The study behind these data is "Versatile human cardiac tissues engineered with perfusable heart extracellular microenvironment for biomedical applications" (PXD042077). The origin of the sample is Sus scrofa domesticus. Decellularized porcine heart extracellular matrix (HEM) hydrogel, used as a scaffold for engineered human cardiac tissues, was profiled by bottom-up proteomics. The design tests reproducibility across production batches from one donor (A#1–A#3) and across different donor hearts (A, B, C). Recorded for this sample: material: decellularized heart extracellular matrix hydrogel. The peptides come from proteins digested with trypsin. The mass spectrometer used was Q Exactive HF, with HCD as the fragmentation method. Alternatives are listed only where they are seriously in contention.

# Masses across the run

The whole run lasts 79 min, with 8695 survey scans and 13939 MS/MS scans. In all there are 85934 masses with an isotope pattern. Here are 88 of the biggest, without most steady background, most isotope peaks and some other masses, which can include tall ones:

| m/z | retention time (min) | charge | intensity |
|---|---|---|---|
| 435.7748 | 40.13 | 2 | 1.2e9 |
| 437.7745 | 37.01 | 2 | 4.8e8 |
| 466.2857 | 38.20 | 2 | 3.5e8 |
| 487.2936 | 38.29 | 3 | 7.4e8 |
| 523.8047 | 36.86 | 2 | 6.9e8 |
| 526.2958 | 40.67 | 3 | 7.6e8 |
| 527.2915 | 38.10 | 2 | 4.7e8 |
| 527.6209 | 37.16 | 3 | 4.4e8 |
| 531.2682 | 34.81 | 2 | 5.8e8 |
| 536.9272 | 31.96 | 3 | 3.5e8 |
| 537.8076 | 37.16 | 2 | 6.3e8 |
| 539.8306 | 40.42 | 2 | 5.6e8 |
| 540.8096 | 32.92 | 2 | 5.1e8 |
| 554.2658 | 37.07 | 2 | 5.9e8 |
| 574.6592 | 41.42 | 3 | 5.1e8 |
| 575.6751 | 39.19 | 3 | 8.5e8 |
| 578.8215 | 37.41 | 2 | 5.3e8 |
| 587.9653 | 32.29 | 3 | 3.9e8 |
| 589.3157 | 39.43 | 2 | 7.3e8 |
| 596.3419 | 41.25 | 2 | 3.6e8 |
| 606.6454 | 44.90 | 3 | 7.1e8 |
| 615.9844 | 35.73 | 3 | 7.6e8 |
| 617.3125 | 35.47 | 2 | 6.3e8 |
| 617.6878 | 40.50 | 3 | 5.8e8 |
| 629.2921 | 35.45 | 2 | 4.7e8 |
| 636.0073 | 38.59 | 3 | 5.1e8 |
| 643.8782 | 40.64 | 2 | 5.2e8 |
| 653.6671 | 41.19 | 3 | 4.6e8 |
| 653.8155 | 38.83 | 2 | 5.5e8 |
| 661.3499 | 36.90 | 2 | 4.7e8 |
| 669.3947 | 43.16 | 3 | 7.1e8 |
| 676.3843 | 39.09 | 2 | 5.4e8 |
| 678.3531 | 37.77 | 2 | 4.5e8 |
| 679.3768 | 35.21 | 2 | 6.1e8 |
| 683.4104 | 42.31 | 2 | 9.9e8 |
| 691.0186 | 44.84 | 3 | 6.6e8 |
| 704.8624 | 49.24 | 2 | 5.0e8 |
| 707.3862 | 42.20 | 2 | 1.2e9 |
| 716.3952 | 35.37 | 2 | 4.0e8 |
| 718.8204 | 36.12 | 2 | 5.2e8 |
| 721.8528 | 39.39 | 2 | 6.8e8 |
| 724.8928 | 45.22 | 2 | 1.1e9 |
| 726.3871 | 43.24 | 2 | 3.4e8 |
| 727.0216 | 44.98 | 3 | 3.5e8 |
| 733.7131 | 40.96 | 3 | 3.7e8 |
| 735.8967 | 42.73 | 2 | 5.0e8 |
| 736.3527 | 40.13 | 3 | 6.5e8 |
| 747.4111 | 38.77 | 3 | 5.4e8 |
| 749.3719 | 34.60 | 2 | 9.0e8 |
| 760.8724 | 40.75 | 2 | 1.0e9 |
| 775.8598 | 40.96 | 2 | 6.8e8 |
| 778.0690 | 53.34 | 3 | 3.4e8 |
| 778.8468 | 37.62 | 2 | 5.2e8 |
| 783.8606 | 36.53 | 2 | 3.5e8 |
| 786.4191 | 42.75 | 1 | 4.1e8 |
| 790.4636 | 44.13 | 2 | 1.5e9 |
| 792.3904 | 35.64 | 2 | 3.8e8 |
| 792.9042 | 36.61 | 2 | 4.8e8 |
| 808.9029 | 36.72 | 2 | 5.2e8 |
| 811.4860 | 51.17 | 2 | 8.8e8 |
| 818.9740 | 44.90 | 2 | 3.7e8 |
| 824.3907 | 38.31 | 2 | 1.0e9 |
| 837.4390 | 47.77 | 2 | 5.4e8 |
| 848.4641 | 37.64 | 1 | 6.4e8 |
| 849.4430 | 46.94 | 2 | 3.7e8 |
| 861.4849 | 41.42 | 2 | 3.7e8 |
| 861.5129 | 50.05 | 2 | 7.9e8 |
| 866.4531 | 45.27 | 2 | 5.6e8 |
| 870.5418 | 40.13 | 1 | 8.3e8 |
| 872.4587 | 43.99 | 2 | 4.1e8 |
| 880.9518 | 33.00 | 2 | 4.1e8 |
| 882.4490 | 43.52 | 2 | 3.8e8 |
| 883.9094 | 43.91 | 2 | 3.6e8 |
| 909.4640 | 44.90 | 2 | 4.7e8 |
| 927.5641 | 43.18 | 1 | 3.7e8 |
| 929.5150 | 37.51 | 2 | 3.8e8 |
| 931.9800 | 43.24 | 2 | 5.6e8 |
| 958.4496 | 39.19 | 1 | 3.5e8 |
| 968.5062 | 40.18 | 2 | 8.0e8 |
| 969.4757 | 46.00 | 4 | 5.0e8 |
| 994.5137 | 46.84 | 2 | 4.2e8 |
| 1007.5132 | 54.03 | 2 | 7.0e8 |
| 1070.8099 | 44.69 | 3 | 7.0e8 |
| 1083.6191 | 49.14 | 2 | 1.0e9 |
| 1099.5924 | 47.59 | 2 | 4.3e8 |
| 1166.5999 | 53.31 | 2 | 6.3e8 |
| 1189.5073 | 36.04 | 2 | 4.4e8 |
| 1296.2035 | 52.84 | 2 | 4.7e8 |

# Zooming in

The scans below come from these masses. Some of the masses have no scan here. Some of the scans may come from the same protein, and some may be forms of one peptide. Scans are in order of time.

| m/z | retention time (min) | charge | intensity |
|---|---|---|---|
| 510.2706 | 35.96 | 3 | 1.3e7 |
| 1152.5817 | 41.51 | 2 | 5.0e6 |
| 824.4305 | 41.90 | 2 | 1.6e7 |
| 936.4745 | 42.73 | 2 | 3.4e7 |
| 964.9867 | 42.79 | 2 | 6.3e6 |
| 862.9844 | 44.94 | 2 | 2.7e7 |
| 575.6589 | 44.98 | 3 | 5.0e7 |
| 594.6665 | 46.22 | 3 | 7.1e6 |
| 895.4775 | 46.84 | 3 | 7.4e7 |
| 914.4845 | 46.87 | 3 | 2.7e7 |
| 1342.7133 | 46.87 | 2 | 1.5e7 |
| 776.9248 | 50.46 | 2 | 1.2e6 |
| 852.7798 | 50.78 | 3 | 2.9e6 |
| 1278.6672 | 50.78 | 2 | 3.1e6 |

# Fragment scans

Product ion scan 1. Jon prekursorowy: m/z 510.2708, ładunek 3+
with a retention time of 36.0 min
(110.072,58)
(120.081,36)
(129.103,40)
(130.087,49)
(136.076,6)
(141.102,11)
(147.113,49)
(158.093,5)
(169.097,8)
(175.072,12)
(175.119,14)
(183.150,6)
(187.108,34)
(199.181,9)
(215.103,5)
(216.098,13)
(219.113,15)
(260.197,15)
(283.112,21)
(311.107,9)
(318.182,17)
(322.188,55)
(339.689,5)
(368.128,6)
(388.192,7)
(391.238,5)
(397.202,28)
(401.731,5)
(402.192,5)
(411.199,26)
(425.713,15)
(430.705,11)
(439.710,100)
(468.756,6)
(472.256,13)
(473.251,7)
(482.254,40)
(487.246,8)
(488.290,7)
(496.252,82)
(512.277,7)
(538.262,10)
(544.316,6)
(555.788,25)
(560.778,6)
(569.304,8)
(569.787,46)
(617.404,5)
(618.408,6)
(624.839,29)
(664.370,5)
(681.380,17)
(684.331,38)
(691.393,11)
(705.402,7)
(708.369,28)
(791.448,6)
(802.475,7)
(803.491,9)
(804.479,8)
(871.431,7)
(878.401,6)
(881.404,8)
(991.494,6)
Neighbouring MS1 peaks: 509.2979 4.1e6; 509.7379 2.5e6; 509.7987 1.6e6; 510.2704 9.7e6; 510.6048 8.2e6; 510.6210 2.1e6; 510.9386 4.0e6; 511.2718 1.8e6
Best match: DSLRPDHGLFMIK [0.99]
Protein: Titin (A0A8D0P1X1)
Fragment ions: b8 2+ = 439.710; b9 2+ = 496.252; imm H = 110.072; y1-NH3 = 130.087; y1 = 147.113; b10 2+ = 569.787; y1-H2O = 129.103; b6 = 684.331; imm F = 120.081; b7 2+ = 411.199; internal GLF = 318.182; y2 = 260.197; b4 = 472.256; a2 = 175.072; b8-H2O 2+ = 430.705; b5 = 569.304; b9-H2O 2+ = 487.246; b10-H2O 2+ = 560.778; b9 = 991.494; y3 = 391.238; b7-H2O 2+ = 402.192

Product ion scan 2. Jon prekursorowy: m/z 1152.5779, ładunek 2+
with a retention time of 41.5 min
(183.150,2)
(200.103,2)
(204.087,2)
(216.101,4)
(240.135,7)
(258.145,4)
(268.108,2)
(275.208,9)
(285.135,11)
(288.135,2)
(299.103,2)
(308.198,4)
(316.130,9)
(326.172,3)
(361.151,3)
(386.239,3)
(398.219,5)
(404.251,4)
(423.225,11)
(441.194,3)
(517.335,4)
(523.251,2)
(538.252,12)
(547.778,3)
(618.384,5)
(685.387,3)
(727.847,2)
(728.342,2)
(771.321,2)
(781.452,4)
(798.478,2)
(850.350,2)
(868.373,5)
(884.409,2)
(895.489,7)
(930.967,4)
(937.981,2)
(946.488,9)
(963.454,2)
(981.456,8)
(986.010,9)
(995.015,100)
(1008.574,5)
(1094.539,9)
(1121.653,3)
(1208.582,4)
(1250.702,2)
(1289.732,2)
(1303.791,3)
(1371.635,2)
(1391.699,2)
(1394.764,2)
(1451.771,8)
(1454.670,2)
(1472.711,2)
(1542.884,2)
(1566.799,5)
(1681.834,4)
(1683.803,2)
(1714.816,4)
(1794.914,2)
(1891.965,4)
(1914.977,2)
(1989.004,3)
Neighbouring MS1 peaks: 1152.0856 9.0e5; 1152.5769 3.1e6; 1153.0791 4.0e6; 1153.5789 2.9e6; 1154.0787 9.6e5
Best match: WEPPLDDGGSEIINYTLEKK [0.99]
Protein: Titin (A0A8D0P1X1)
Fragment ions: y18 2+ = 995.015; internal PPLDD = 538.252; internal PPLD = 423.225; y18-H2O 2+ = 986.010; y2 = 275.208; y17 2+ = 946.488; b2 = 316.130; y13 = 1451.771; internal EK-H2O = 240.135; y7 = 895.489; y14 = 1566.799; y8 = 1008.574; y5 = 618.384; internal PPL = 308.198; y15 = 1681.834; y17 = 1891.965; y4 = 517.335; y3 = 404.251; y6 = 781.452; internal EK = 258.145; y9 = 1121.653; internal PLD = 326.172; y3-H2O = 386.239; y18 = 1989.004; y16 = 1794.914; a2 = 288.135; y17-NH3 2+ = 937.981; y10 = 1250.702; y12 = 1394.764

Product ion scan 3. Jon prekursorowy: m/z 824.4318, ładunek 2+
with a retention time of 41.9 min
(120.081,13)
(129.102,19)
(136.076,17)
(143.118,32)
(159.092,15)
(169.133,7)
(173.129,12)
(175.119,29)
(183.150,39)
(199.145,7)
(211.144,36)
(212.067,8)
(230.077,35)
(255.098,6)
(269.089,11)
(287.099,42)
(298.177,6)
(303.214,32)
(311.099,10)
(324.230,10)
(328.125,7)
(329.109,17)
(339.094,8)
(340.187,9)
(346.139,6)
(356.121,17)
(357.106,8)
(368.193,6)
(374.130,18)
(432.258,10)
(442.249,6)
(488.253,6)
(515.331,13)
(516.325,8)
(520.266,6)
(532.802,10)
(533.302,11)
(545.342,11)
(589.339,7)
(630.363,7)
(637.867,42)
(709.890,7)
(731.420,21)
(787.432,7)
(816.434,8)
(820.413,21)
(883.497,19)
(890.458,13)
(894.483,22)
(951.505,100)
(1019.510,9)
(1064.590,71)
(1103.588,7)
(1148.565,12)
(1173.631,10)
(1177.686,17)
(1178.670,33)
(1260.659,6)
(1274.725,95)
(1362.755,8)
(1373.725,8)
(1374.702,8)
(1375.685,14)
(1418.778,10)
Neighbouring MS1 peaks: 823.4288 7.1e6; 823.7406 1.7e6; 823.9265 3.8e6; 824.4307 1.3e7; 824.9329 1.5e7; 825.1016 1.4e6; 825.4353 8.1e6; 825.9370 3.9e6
Best match: DNGSPILGYWLEKR [0.99]
Protein: Titin (A0A8D0P1X1)
Fragment ions: y7 = 951.505; y10 = 1274.725; y8 = 1064.590; b3 = 287.099; y10 2+ = 637.867; internal PI-CO = 183.150; internal PI = 211.144; b2 = 230.077; y2 = 303.214; y1 = 175.119; y6 = 894.483; y5 = 731.420; b4 = 374.130; imm Y = 136.076; b4-H2O = 356.121; imm W = 159.092; y8 2+ isotope = 533.302; y4 = 545.342; b3-H2O = 269.089; y3 = 432.258; y12 = 1418.778; internal PIL = 324.230; y8 2+ = 532.802; b4-NH3 = 357.106; b2-H2O = 212.067; y12 2+ = 709.890; y9 2+ = 589.339; internal SPI = 298.177; a4 = 346.139

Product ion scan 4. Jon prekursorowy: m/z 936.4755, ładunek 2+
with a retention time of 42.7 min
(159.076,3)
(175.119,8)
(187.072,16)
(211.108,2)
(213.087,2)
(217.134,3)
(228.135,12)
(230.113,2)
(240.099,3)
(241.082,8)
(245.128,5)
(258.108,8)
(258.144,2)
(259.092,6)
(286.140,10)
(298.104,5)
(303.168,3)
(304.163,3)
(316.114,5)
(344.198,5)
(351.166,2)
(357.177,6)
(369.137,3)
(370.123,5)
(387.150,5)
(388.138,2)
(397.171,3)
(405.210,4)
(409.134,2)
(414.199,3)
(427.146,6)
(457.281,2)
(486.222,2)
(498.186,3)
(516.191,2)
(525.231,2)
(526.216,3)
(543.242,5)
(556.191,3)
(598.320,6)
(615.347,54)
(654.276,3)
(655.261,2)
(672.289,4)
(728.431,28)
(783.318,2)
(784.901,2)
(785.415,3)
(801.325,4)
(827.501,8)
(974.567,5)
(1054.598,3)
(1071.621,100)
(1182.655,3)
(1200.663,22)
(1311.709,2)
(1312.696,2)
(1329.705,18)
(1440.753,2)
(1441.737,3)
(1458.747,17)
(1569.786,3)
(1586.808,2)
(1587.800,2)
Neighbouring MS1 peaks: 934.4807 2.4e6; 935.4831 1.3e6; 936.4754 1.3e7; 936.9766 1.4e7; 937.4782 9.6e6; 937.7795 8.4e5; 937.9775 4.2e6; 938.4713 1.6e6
Best match: GEVQEEEPFVLPLTER [0.99]
Protein: Titin (A0A8D0P1X1)
Fragment ions: y9 = 1071.621; y5 = 615.347; y6 = 728.431; y10 = 1200.663; y11 = 1329.705; y12 = 1458.747; b2 = 187.072; internal VQ = 228.135; b3 = 286.140; internal QE = 258.108; y7 = 827.501; y1 = 175.119; internal EE-H2O = 241.082; y5-NH3 = 598.320; internal EE = 259.092; internal EVQ = 357.177; internal QEE = 387.150; internal EEE-H2O = 370.123; y8 = 974.567; internal PFV = 344.198; b5 = 543.242; internal PF = 245.128; b7 = 801.325; y3 = 405.210; b6 = 672.289; y9-NH3 = 1054.598; y13-NH3 = 1569.786; b5-NH3 = 526.216; b4 = 414.199; y10-H2O = 1182.655; b6-H2O = 654.276; a2 = 159.076; internal QE-H2O = 240.099; y2 = 304.163; internal PF-CO = 217.134; b4-NH3 = 397.171; b5-H2O = 525.231; internal EEE = 388.138; internal QEEE = 516.191; b6-NH3 = 655.261; internal EVQE = 486.222; y13 isotope = 1587.800; internal QE-CO = 230.113; y13-H2O 2+ = 784.901; internal PFVL = 457.281; y13 = 1586.808; b7-H2O = 783.318; a3 = 258.144

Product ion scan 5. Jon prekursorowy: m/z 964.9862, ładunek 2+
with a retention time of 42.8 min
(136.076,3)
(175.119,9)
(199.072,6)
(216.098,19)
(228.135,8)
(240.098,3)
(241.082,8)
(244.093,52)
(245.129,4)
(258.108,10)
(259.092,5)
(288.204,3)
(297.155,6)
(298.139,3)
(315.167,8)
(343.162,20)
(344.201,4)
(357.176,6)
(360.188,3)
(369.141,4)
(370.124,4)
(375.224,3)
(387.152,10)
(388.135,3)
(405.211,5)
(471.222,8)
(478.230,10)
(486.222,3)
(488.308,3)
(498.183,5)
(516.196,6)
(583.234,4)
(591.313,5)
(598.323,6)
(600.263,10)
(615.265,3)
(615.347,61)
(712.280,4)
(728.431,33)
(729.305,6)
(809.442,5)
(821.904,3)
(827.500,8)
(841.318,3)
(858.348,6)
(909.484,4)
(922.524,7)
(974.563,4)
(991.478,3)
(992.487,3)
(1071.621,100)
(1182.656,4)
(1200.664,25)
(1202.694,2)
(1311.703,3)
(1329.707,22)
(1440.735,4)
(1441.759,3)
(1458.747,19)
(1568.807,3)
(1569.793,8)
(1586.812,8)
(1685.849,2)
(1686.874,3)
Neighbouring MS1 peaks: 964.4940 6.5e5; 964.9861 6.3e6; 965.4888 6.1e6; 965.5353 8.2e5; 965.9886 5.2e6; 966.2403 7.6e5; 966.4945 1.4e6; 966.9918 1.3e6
Relative to scan 4, the neutral mass is about 57.02 Da heavier. The peaks in common include scan 4's y6, y7, y8, y9, y10, y11, y12 and y13. Moved by the same mass: that scan's b2 to 244.093, b3 to 343.162, b4 to 471.222, b5 to 600.263, b6 to 729.305.
Best match: (cam)-GEVQEEEPFVLPLTER [0.70]
Protein: Titin (A0A8D0P1X1), if the peptide is right
Fragment ions: y9 = 1071.621; y5 = 615.347; b2 = 244.093; y6 = 728.431; y10 = 1200.664; y11 = 1329.707; b3 = 343.162; a2 = 216.098; y12 = 1458.747; b5 = 600.263; internal QE = 258.108; internal QEE = 387.152; y1 = 175.119; a3 = 315.167; y13 = 1586.812; internal VQ = 228.135; b4 = 471.222; y7 = 827.500; y13-NH3 = 1569.793; internal EE-H2O = 241.082; b6 = 729.305; b7 = 858.348; y5-NH3 = 598.323; internal QEEE = 516.196; internal EVQ = 357.176; internal EE = 259.092; y3 = 405.211; internal EEE-H2O = 370.124; internal QEE-H2O = 369.141; y10-H2O = 1182.656; y8 = 974.563; b6-NH3 = 712.280; y12-H2O = 1440.735; internal PF = 245.129; b5-NH3 = 583.234; internal EVQE = 486.222; y11-H2O = 1311.703; y13-H2O = 1568.807; internal QE-H2O = 240.098; internal EEE = 388.135; b7-NH3 = 841.318

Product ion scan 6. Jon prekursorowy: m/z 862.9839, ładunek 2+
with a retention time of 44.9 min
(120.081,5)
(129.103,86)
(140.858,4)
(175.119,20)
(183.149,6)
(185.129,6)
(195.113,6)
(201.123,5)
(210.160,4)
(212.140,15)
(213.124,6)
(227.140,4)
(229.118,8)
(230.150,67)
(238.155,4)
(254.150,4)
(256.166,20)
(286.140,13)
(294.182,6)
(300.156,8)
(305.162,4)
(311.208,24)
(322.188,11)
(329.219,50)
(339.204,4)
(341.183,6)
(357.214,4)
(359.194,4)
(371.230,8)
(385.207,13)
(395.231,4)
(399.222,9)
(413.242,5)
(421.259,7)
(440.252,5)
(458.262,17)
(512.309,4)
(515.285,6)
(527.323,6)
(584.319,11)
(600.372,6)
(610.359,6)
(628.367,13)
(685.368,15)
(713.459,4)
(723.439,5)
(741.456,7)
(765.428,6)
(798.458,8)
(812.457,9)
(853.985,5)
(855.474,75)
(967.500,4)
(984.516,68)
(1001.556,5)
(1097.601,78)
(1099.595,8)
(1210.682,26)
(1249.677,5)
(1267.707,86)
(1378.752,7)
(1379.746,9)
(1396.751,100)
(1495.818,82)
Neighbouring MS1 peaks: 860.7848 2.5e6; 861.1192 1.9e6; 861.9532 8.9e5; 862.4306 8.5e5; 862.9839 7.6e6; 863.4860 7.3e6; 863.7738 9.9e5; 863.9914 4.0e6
Best match: TKVEGLLEGLTYVFR [0.99]
Protein: Titin (A0A8D0P1X1)
Fragment ions: y12 = 1396.751; y11 = 1267.707; y13 = 1495.818; y9 = 1097.601; y7 = 855.474; y8 = 984.516; b2 = 230.150; b3 = 329.219; y10 = 1210.682; b3-H2O = 311.208; y1 = 175.119; b4 = 458.262; y5 = 685.368; b2-H2O = 212.140; b6 = 628.367; internal VEG = 286.140; y4 = 584.319; y2 = 322.188; y14 2+ = 812.457; internal VEGL = 399.222; internal EGL = 300.156; y6 = 798.458; internal VE = 229.118; b7 2+ = 371.230; b7 = 741.456; y3 = 421.259; a6 = 600.372; b2-NH3 = 213.124; b5 = 515.285; b6-H2O = 610.359; b4-H2O = 440.252; precursor-H2O 2+ = 853.985; imm F = 120.081; b7-H2O = 723.439; internal EGLL = 413.242; internal VE-CO = 201.123; a7 = 713.459; internal KVE-H2O = 339.204; internal KVE = 357.214; y2-NH3 = 305.162

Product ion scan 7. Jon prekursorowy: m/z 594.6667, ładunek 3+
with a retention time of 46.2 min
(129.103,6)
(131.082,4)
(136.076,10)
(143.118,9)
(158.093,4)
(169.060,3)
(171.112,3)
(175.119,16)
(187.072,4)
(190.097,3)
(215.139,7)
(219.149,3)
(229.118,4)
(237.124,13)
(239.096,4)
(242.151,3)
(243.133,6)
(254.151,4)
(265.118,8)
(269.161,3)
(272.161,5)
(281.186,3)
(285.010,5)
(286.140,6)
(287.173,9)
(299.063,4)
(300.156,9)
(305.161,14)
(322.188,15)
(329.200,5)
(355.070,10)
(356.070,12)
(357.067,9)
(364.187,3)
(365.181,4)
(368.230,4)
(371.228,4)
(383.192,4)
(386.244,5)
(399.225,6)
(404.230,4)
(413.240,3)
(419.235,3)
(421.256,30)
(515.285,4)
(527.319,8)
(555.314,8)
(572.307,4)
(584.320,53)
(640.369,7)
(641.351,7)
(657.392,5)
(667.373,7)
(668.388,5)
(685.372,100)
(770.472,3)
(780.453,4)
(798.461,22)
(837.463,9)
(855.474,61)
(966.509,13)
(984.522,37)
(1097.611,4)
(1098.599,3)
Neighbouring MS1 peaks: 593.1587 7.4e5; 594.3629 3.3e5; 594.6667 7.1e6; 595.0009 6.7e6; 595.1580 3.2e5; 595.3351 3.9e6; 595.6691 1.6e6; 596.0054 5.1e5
Against scan 6, the neutral mass is about 57.03 Da heavier. The peaks in common include scan 6's y1, y2, y3, y4, y5 and y7. Shifted by that mass: that scan's b2 to 287.173, b3 to 386.244, b4 to 515.285, b5 to 572.307.
Best match: (cam)-TKVEGLLEGLTYVFR [0.75]
Protein: Titin (A0A8D0P1X1), if the peptide is right
Fragment ions: y5 = 685.372; y7 = 855.474; y4 = 584.320; b9 = 984.522; y3 = 421.256; b7 = 798.461; y1 = 175.119; y2 = 322.188; y2-NH3 = 305.161; internal TY-CO = 237.124; b9-H2O = 966.509; imm Y = 136.076; internal EGL = 300.156; b2 = 287.173; internal GL-CO = 143.118; y7-H2O = 837.463; internal TY = 265.118; b6-H2O = 667.373; internal LT = 215.139; internal VEGL = 399.225; internal VEG = 286.140; internal LE = 243.133; b3 = 386.244; internal GLT = 272.161; internal GLT-H2O = 254.151; y1-NH3 = 158.093; internal EG = 187.072; b7-H2O = 780.453; b10 = 1097.611; y3-NH3 = 404.230; a1 = 131.082; b3-H2O = 368.230; b4 = 515.285; b5 = 572.307; internal VE = 229.118; internal GL = 171.112; internal EGLL = 413.240; internal EG-H2O = 169.060; y7-H2O 2+ = 419.235; internal TYV = 364.187; b2-H2O = 269.161

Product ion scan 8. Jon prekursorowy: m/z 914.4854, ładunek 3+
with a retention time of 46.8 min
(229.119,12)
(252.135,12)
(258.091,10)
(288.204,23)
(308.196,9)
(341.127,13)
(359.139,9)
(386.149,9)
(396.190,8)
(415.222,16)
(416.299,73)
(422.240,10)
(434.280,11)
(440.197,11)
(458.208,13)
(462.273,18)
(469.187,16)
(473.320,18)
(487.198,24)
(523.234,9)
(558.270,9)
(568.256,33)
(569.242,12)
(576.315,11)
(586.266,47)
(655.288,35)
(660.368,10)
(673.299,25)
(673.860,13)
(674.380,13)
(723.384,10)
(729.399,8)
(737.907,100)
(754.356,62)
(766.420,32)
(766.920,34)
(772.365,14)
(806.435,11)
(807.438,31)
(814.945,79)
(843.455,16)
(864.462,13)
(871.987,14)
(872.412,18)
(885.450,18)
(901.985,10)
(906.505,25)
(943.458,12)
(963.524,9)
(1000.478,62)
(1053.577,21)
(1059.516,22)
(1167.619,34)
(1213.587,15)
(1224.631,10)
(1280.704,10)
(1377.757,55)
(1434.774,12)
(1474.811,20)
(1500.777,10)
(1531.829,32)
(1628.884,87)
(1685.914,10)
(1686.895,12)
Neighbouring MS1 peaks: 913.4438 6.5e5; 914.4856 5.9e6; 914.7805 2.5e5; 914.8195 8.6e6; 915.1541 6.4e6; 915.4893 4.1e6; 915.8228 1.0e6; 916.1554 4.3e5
Best match: (cam)-APC(cam)TVSVLDIPGPPINFVFEDIRK [0.75]
Protein: Titin (A0A8D0P1X1), if the peptide is right
Fragment ions: y12 2+ = 737.907; y14 = 1628.884; y14 2+ = 814.945; y3 = 416.299; b7-H2O = 754.356; b9 = 1000.478; y11 = 1377.757; b5 = 586.266; b6-H2O = 655.288; y9 = 1167.619; y13 2+ isotope = 766.920; b5-H2O = 568.256; y13 = 1531.829; y13 2+ = 766.420; y6 = 807.438; y7 = 906.505; b6 = 673.299; b4 = 487.198; y8 = 1053.577; y12 = 1474.811; b8 = 885.450; internal PGPPI = 462.273; b4-H2O = 469.187; internal SVLD = 415.222; b7 = 772.365; internal PC(cam)T-H2O = 341.127; internal PC(cam)TV = 458.208; internal PGP = 252.135; internal LD = 229.119; y14-NH3 2+ = 806.435; internal PGPPIN = 576.315; internal PPIN = 422.240; y10 = 1280.704; internal PC(cam) = 258.091; y5 = 660.368; internal PPI = 308.196; a5 = 558.270; b3 = 386.149; internal PC(cam)T = 359.139; y12-NH3 2+ = 729.399

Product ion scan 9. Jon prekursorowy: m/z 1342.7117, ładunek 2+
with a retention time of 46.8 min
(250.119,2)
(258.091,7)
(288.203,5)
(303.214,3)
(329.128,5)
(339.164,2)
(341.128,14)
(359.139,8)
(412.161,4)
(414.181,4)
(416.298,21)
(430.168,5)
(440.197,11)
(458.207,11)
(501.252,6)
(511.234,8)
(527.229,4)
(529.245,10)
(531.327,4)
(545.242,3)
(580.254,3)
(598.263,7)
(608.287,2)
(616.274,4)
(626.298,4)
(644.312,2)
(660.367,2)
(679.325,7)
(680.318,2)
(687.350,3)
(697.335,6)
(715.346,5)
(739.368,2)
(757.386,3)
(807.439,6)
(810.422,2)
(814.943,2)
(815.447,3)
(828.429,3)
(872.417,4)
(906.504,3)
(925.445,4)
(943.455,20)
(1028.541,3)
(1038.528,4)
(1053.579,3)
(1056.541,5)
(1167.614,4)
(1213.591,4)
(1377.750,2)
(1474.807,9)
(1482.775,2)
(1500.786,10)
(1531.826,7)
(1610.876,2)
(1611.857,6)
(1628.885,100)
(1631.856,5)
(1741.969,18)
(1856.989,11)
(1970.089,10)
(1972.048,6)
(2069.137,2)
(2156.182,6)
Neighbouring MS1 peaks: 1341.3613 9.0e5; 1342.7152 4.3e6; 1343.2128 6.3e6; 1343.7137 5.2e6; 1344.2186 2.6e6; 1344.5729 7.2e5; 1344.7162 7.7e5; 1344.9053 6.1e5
Best match: APC(cam)TVSVLDIPGPPINFVFEDIRK [0.99]
Protein: Titin (A0A8D0P1X1)
Fragment ions: y14 = 1628.885; y3 = 416.298; b9 = 943.455; y15 = 1741.969; internal PC(cam)T-H2O = 341.128; internal PC(cam)TV = 458.207; y16 = 1856.989; y17 = 1970.089; b5 = 529.245; y12 = 1474.807; b5-H2O = 511.234; internal PC(cam)T = 359.139; y13 = 1531.826; internal PC(cam) = 258.091; b6-H2O = 598.263; a5 = 501.252; y14-NH3 = 1611.857; y19 = 2156.182; y6 = 807.439; b7-H2O = 697.335; b10 = 1056.541; b7 = 715.346; b16 = 1631.856; b3 = 329.128; b6 = 616.274; b9-H2O = 925.445; b4-H2O = 412.161; b10-H2O = 1038.528; y9 = 1167.614; y4 = 531.327; b8 = 828.429; y14 2+ isotope = 815.447; internal PC(cam)TVS = 545.242; a7 = 687.350; y8 = 1053.579; y7 = 906.504; y2 = 303.214; a10 = 1028.541; y14 2+ = 814.943; y18 = 2069.137; b8-H2O = 810.422; y11 = 1377.750; y14-H2O = 1610.876; y5 = 660.367; internal PC(cam)TVSV = 644.312

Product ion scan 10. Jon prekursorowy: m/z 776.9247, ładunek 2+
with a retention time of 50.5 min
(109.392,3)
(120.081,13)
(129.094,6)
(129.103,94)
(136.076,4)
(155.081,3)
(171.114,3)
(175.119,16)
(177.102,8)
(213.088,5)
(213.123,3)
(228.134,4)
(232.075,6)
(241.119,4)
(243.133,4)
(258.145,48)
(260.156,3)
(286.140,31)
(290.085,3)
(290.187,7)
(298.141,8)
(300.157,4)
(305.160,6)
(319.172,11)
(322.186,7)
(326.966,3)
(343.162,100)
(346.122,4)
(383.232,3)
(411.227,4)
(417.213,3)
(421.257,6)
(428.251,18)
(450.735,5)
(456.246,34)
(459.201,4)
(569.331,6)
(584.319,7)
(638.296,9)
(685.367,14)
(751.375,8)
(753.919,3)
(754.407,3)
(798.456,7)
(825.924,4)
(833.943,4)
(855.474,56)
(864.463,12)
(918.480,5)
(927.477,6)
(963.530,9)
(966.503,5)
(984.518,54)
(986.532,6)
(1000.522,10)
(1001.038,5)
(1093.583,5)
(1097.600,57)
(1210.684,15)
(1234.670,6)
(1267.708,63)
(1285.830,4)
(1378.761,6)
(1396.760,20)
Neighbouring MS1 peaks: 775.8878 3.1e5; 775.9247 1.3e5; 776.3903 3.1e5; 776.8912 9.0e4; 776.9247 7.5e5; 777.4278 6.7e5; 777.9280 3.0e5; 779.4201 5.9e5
Relative to scan 6, the neutral mass is about 172.12 Da lighter. The peaks in common include scan 6's y5, y6, y7, y8, y9, y10, y11 and y12. Moved by the same mass: scan 6's b4 to 286.140 (b2 here), b5 to 343.162 (b3 here), b6 to 456.246 (b4 here), b7 to 569.331 (b5 here).
Best match: (cam)-VEGLLEGLTYVFR [0.85]
Protein: Titin (A0A8D0P1X1)
Fragment ions: b3 = 343.162; a1 = 129.103; y11 = 1267.708; y9 = 1097.600; y7 = 855.474; y8 = 984.518; a2 = 258.145; b4 = 456.246; b2 = 286.140; y12 = 1396.760; a4 = 428.251; y1 = 175.119; y10 = 1210.684; y5 = 685.367; imm F = 120.081; y2 = 322.186; y4 = 584.319; y6 = 798.456; y2-NH3 = 305.160; y3 = 421.257; b5 = 569.331; y8-H2O = 966.503; internal LE = 243.133; imm Y = 136.076; internal EGL = 300.157; internal GL = 171.114

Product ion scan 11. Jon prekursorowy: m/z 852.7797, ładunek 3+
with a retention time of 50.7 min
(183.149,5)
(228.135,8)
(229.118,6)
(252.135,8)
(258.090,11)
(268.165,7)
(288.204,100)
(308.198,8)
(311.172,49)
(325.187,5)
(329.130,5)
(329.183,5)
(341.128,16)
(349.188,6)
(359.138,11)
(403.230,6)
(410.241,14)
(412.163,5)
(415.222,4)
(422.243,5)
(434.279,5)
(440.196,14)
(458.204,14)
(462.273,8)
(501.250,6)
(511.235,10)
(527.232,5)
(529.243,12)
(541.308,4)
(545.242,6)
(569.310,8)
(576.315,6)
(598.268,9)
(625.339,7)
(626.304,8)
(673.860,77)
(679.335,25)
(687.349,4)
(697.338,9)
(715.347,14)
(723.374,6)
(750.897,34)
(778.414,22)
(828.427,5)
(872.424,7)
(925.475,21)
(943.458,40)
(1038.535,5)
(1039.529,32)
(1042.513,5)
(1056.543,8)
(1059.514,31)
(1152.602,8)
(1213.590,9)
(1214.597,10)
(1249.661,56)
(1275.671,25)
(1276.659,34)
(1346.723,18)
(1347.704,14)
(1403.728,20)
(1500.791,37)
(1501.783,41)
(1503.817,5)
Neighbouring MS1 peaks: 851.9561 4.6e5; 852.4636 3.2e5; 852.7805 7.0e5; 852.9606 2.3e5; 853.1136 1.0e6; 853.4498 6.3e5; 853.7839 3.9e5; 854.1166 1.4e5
Compared with scan 9, this peptide measures about 128.09 Da lighter. Recurring here: scan 9's b3, b5, b7, b8, b9 and b10. Moved by the same mass: scan 9's y3 to 288.204 (y2 here), y4 to 403.230 (y3 here), y6 to 679.335 (y5 here), y7 to 778.414 (y6 here), y8 to 925.475 (y7 here).
Best match: APC(cam)TVSVLDIPGPPINFVFEDIR [0.99]
Protein: Titin (A0A8D0P1X1)
Fragment ions: y2 = 288.204; y11 2+ = 673.860; y10 = 1249.661; y13 isotope = 1501.783; b9 = 943.458; y13 = 1500.791; y13 2+ = 750.897; y8 = 1039.529; y5 = 679.335; y6 = 778.414; y7 = 925.475; y12 = 1403.728; y11 = 1346.723; internal PC(cam)T-H2O = 341.128; b7 = 715.347; b5 = 529.243; internal PC(cam)T = 359.138; internal PC(cam) = 258.090; b5-H2O = 511.235; b6-H2O = 598.268; b7-H2O = 697.338; internal PGP = 252.135; b10 = 1056.543; internal IN = 228.135; internal PPI = 308.198; y9 = 1152.602; internal PGPPI = 462.273; internal PPINF = 569.310; internal IPG = 268.165; y10 2+ = 625.339; internal PGPP = 349.188; a5 = 501.250; y3 = 403.230; internal LD = 229.118; internal PC(cam)TVS = 545.242; internal PGPPIN = 576.315; b4-H2O = 412.163; b3 = 329.130; internal PIN = 325.187; b8 = 828.427; b10-H2O = 1038.535; internal PPIN = 422.243; a7 = 687.349; internal SVLD = 415.222

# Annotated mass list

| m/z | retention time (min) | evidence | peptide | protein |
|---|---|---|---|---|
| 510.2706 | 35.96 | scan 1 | DSLRPDHGLFMIK | Titin (A0A8D0P1X1) |
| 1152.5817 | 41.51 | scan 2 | WEPPLDDGGSEIINYTLEKK | Titin (A0A8D0P1X1) |
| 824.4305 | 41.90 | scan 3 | DNGSPILGYWLEKR | Titin (A0A8D0P1X1) |
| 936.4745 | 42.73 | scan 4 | GEVQEEEPFVLPLTER | Titin (A0A8D0P1X1) |
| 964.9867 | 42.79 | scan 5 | (cam)-GEVQEEEPFVLPLTER (uncertain) | Titin (A0A8D0P1X1), if the peptide is right |
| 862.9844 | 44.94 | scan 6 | TKVEGLLEGLTYVFR | Titin (A0A8D0P1X1) |
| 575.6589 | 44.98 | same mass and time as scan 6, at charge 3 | TKVEGLLEGLTYVFR | Titin (A0A8D0P1X1) |
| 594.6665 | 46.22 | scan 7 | (cam)-TKVEGLLEGLTYVFR (uncertain) | Titin (A0A8D0P1X1), if the peptide is right |
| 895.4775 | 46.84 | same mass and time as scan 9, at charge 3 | APC(cam)TVSVLDIPGPPINFVFEDIRK | Titin (A0A8D0P1X1) |
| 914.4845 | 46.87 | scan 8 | (cam)-APC(cam)TVSVLDIPGPPINFVFEDIRK (uncertain) | Titin (A0A8D0P1X1), if the peptide is right |
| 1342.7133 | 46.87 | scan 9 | APC(cam)TVSVLDIPGPPINFVFEDIRK | Titin (A0A8D0P1X1) |
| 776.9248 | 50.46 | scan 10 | (cam)-VEGLLEGLTYVFR | Titin (A0A8D0P1X1) |
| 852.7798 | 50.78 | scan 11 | APC(cam)TVSVLDIPGPPINFVFEDIR | Titin (A0A8D0P1X1) |
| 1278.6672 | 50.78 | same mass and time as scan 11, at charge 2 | APC(cam)TVSVLDIPGPPINFVFEDIR | Titin (A0A8D0P1X1) |

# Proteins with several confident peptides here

- Scans 1, 2, 3, 4, 6, 9, 10 and 11: 8 peptides of Titin (A0A8D0P1X1). These scans cover residues 8346-8361, 8378-8390, 8400-8423, 8430-8449, 8536-8549 and 8569-8583 of its 27034 residues. Scans 5, 7 and 8 may belong here too.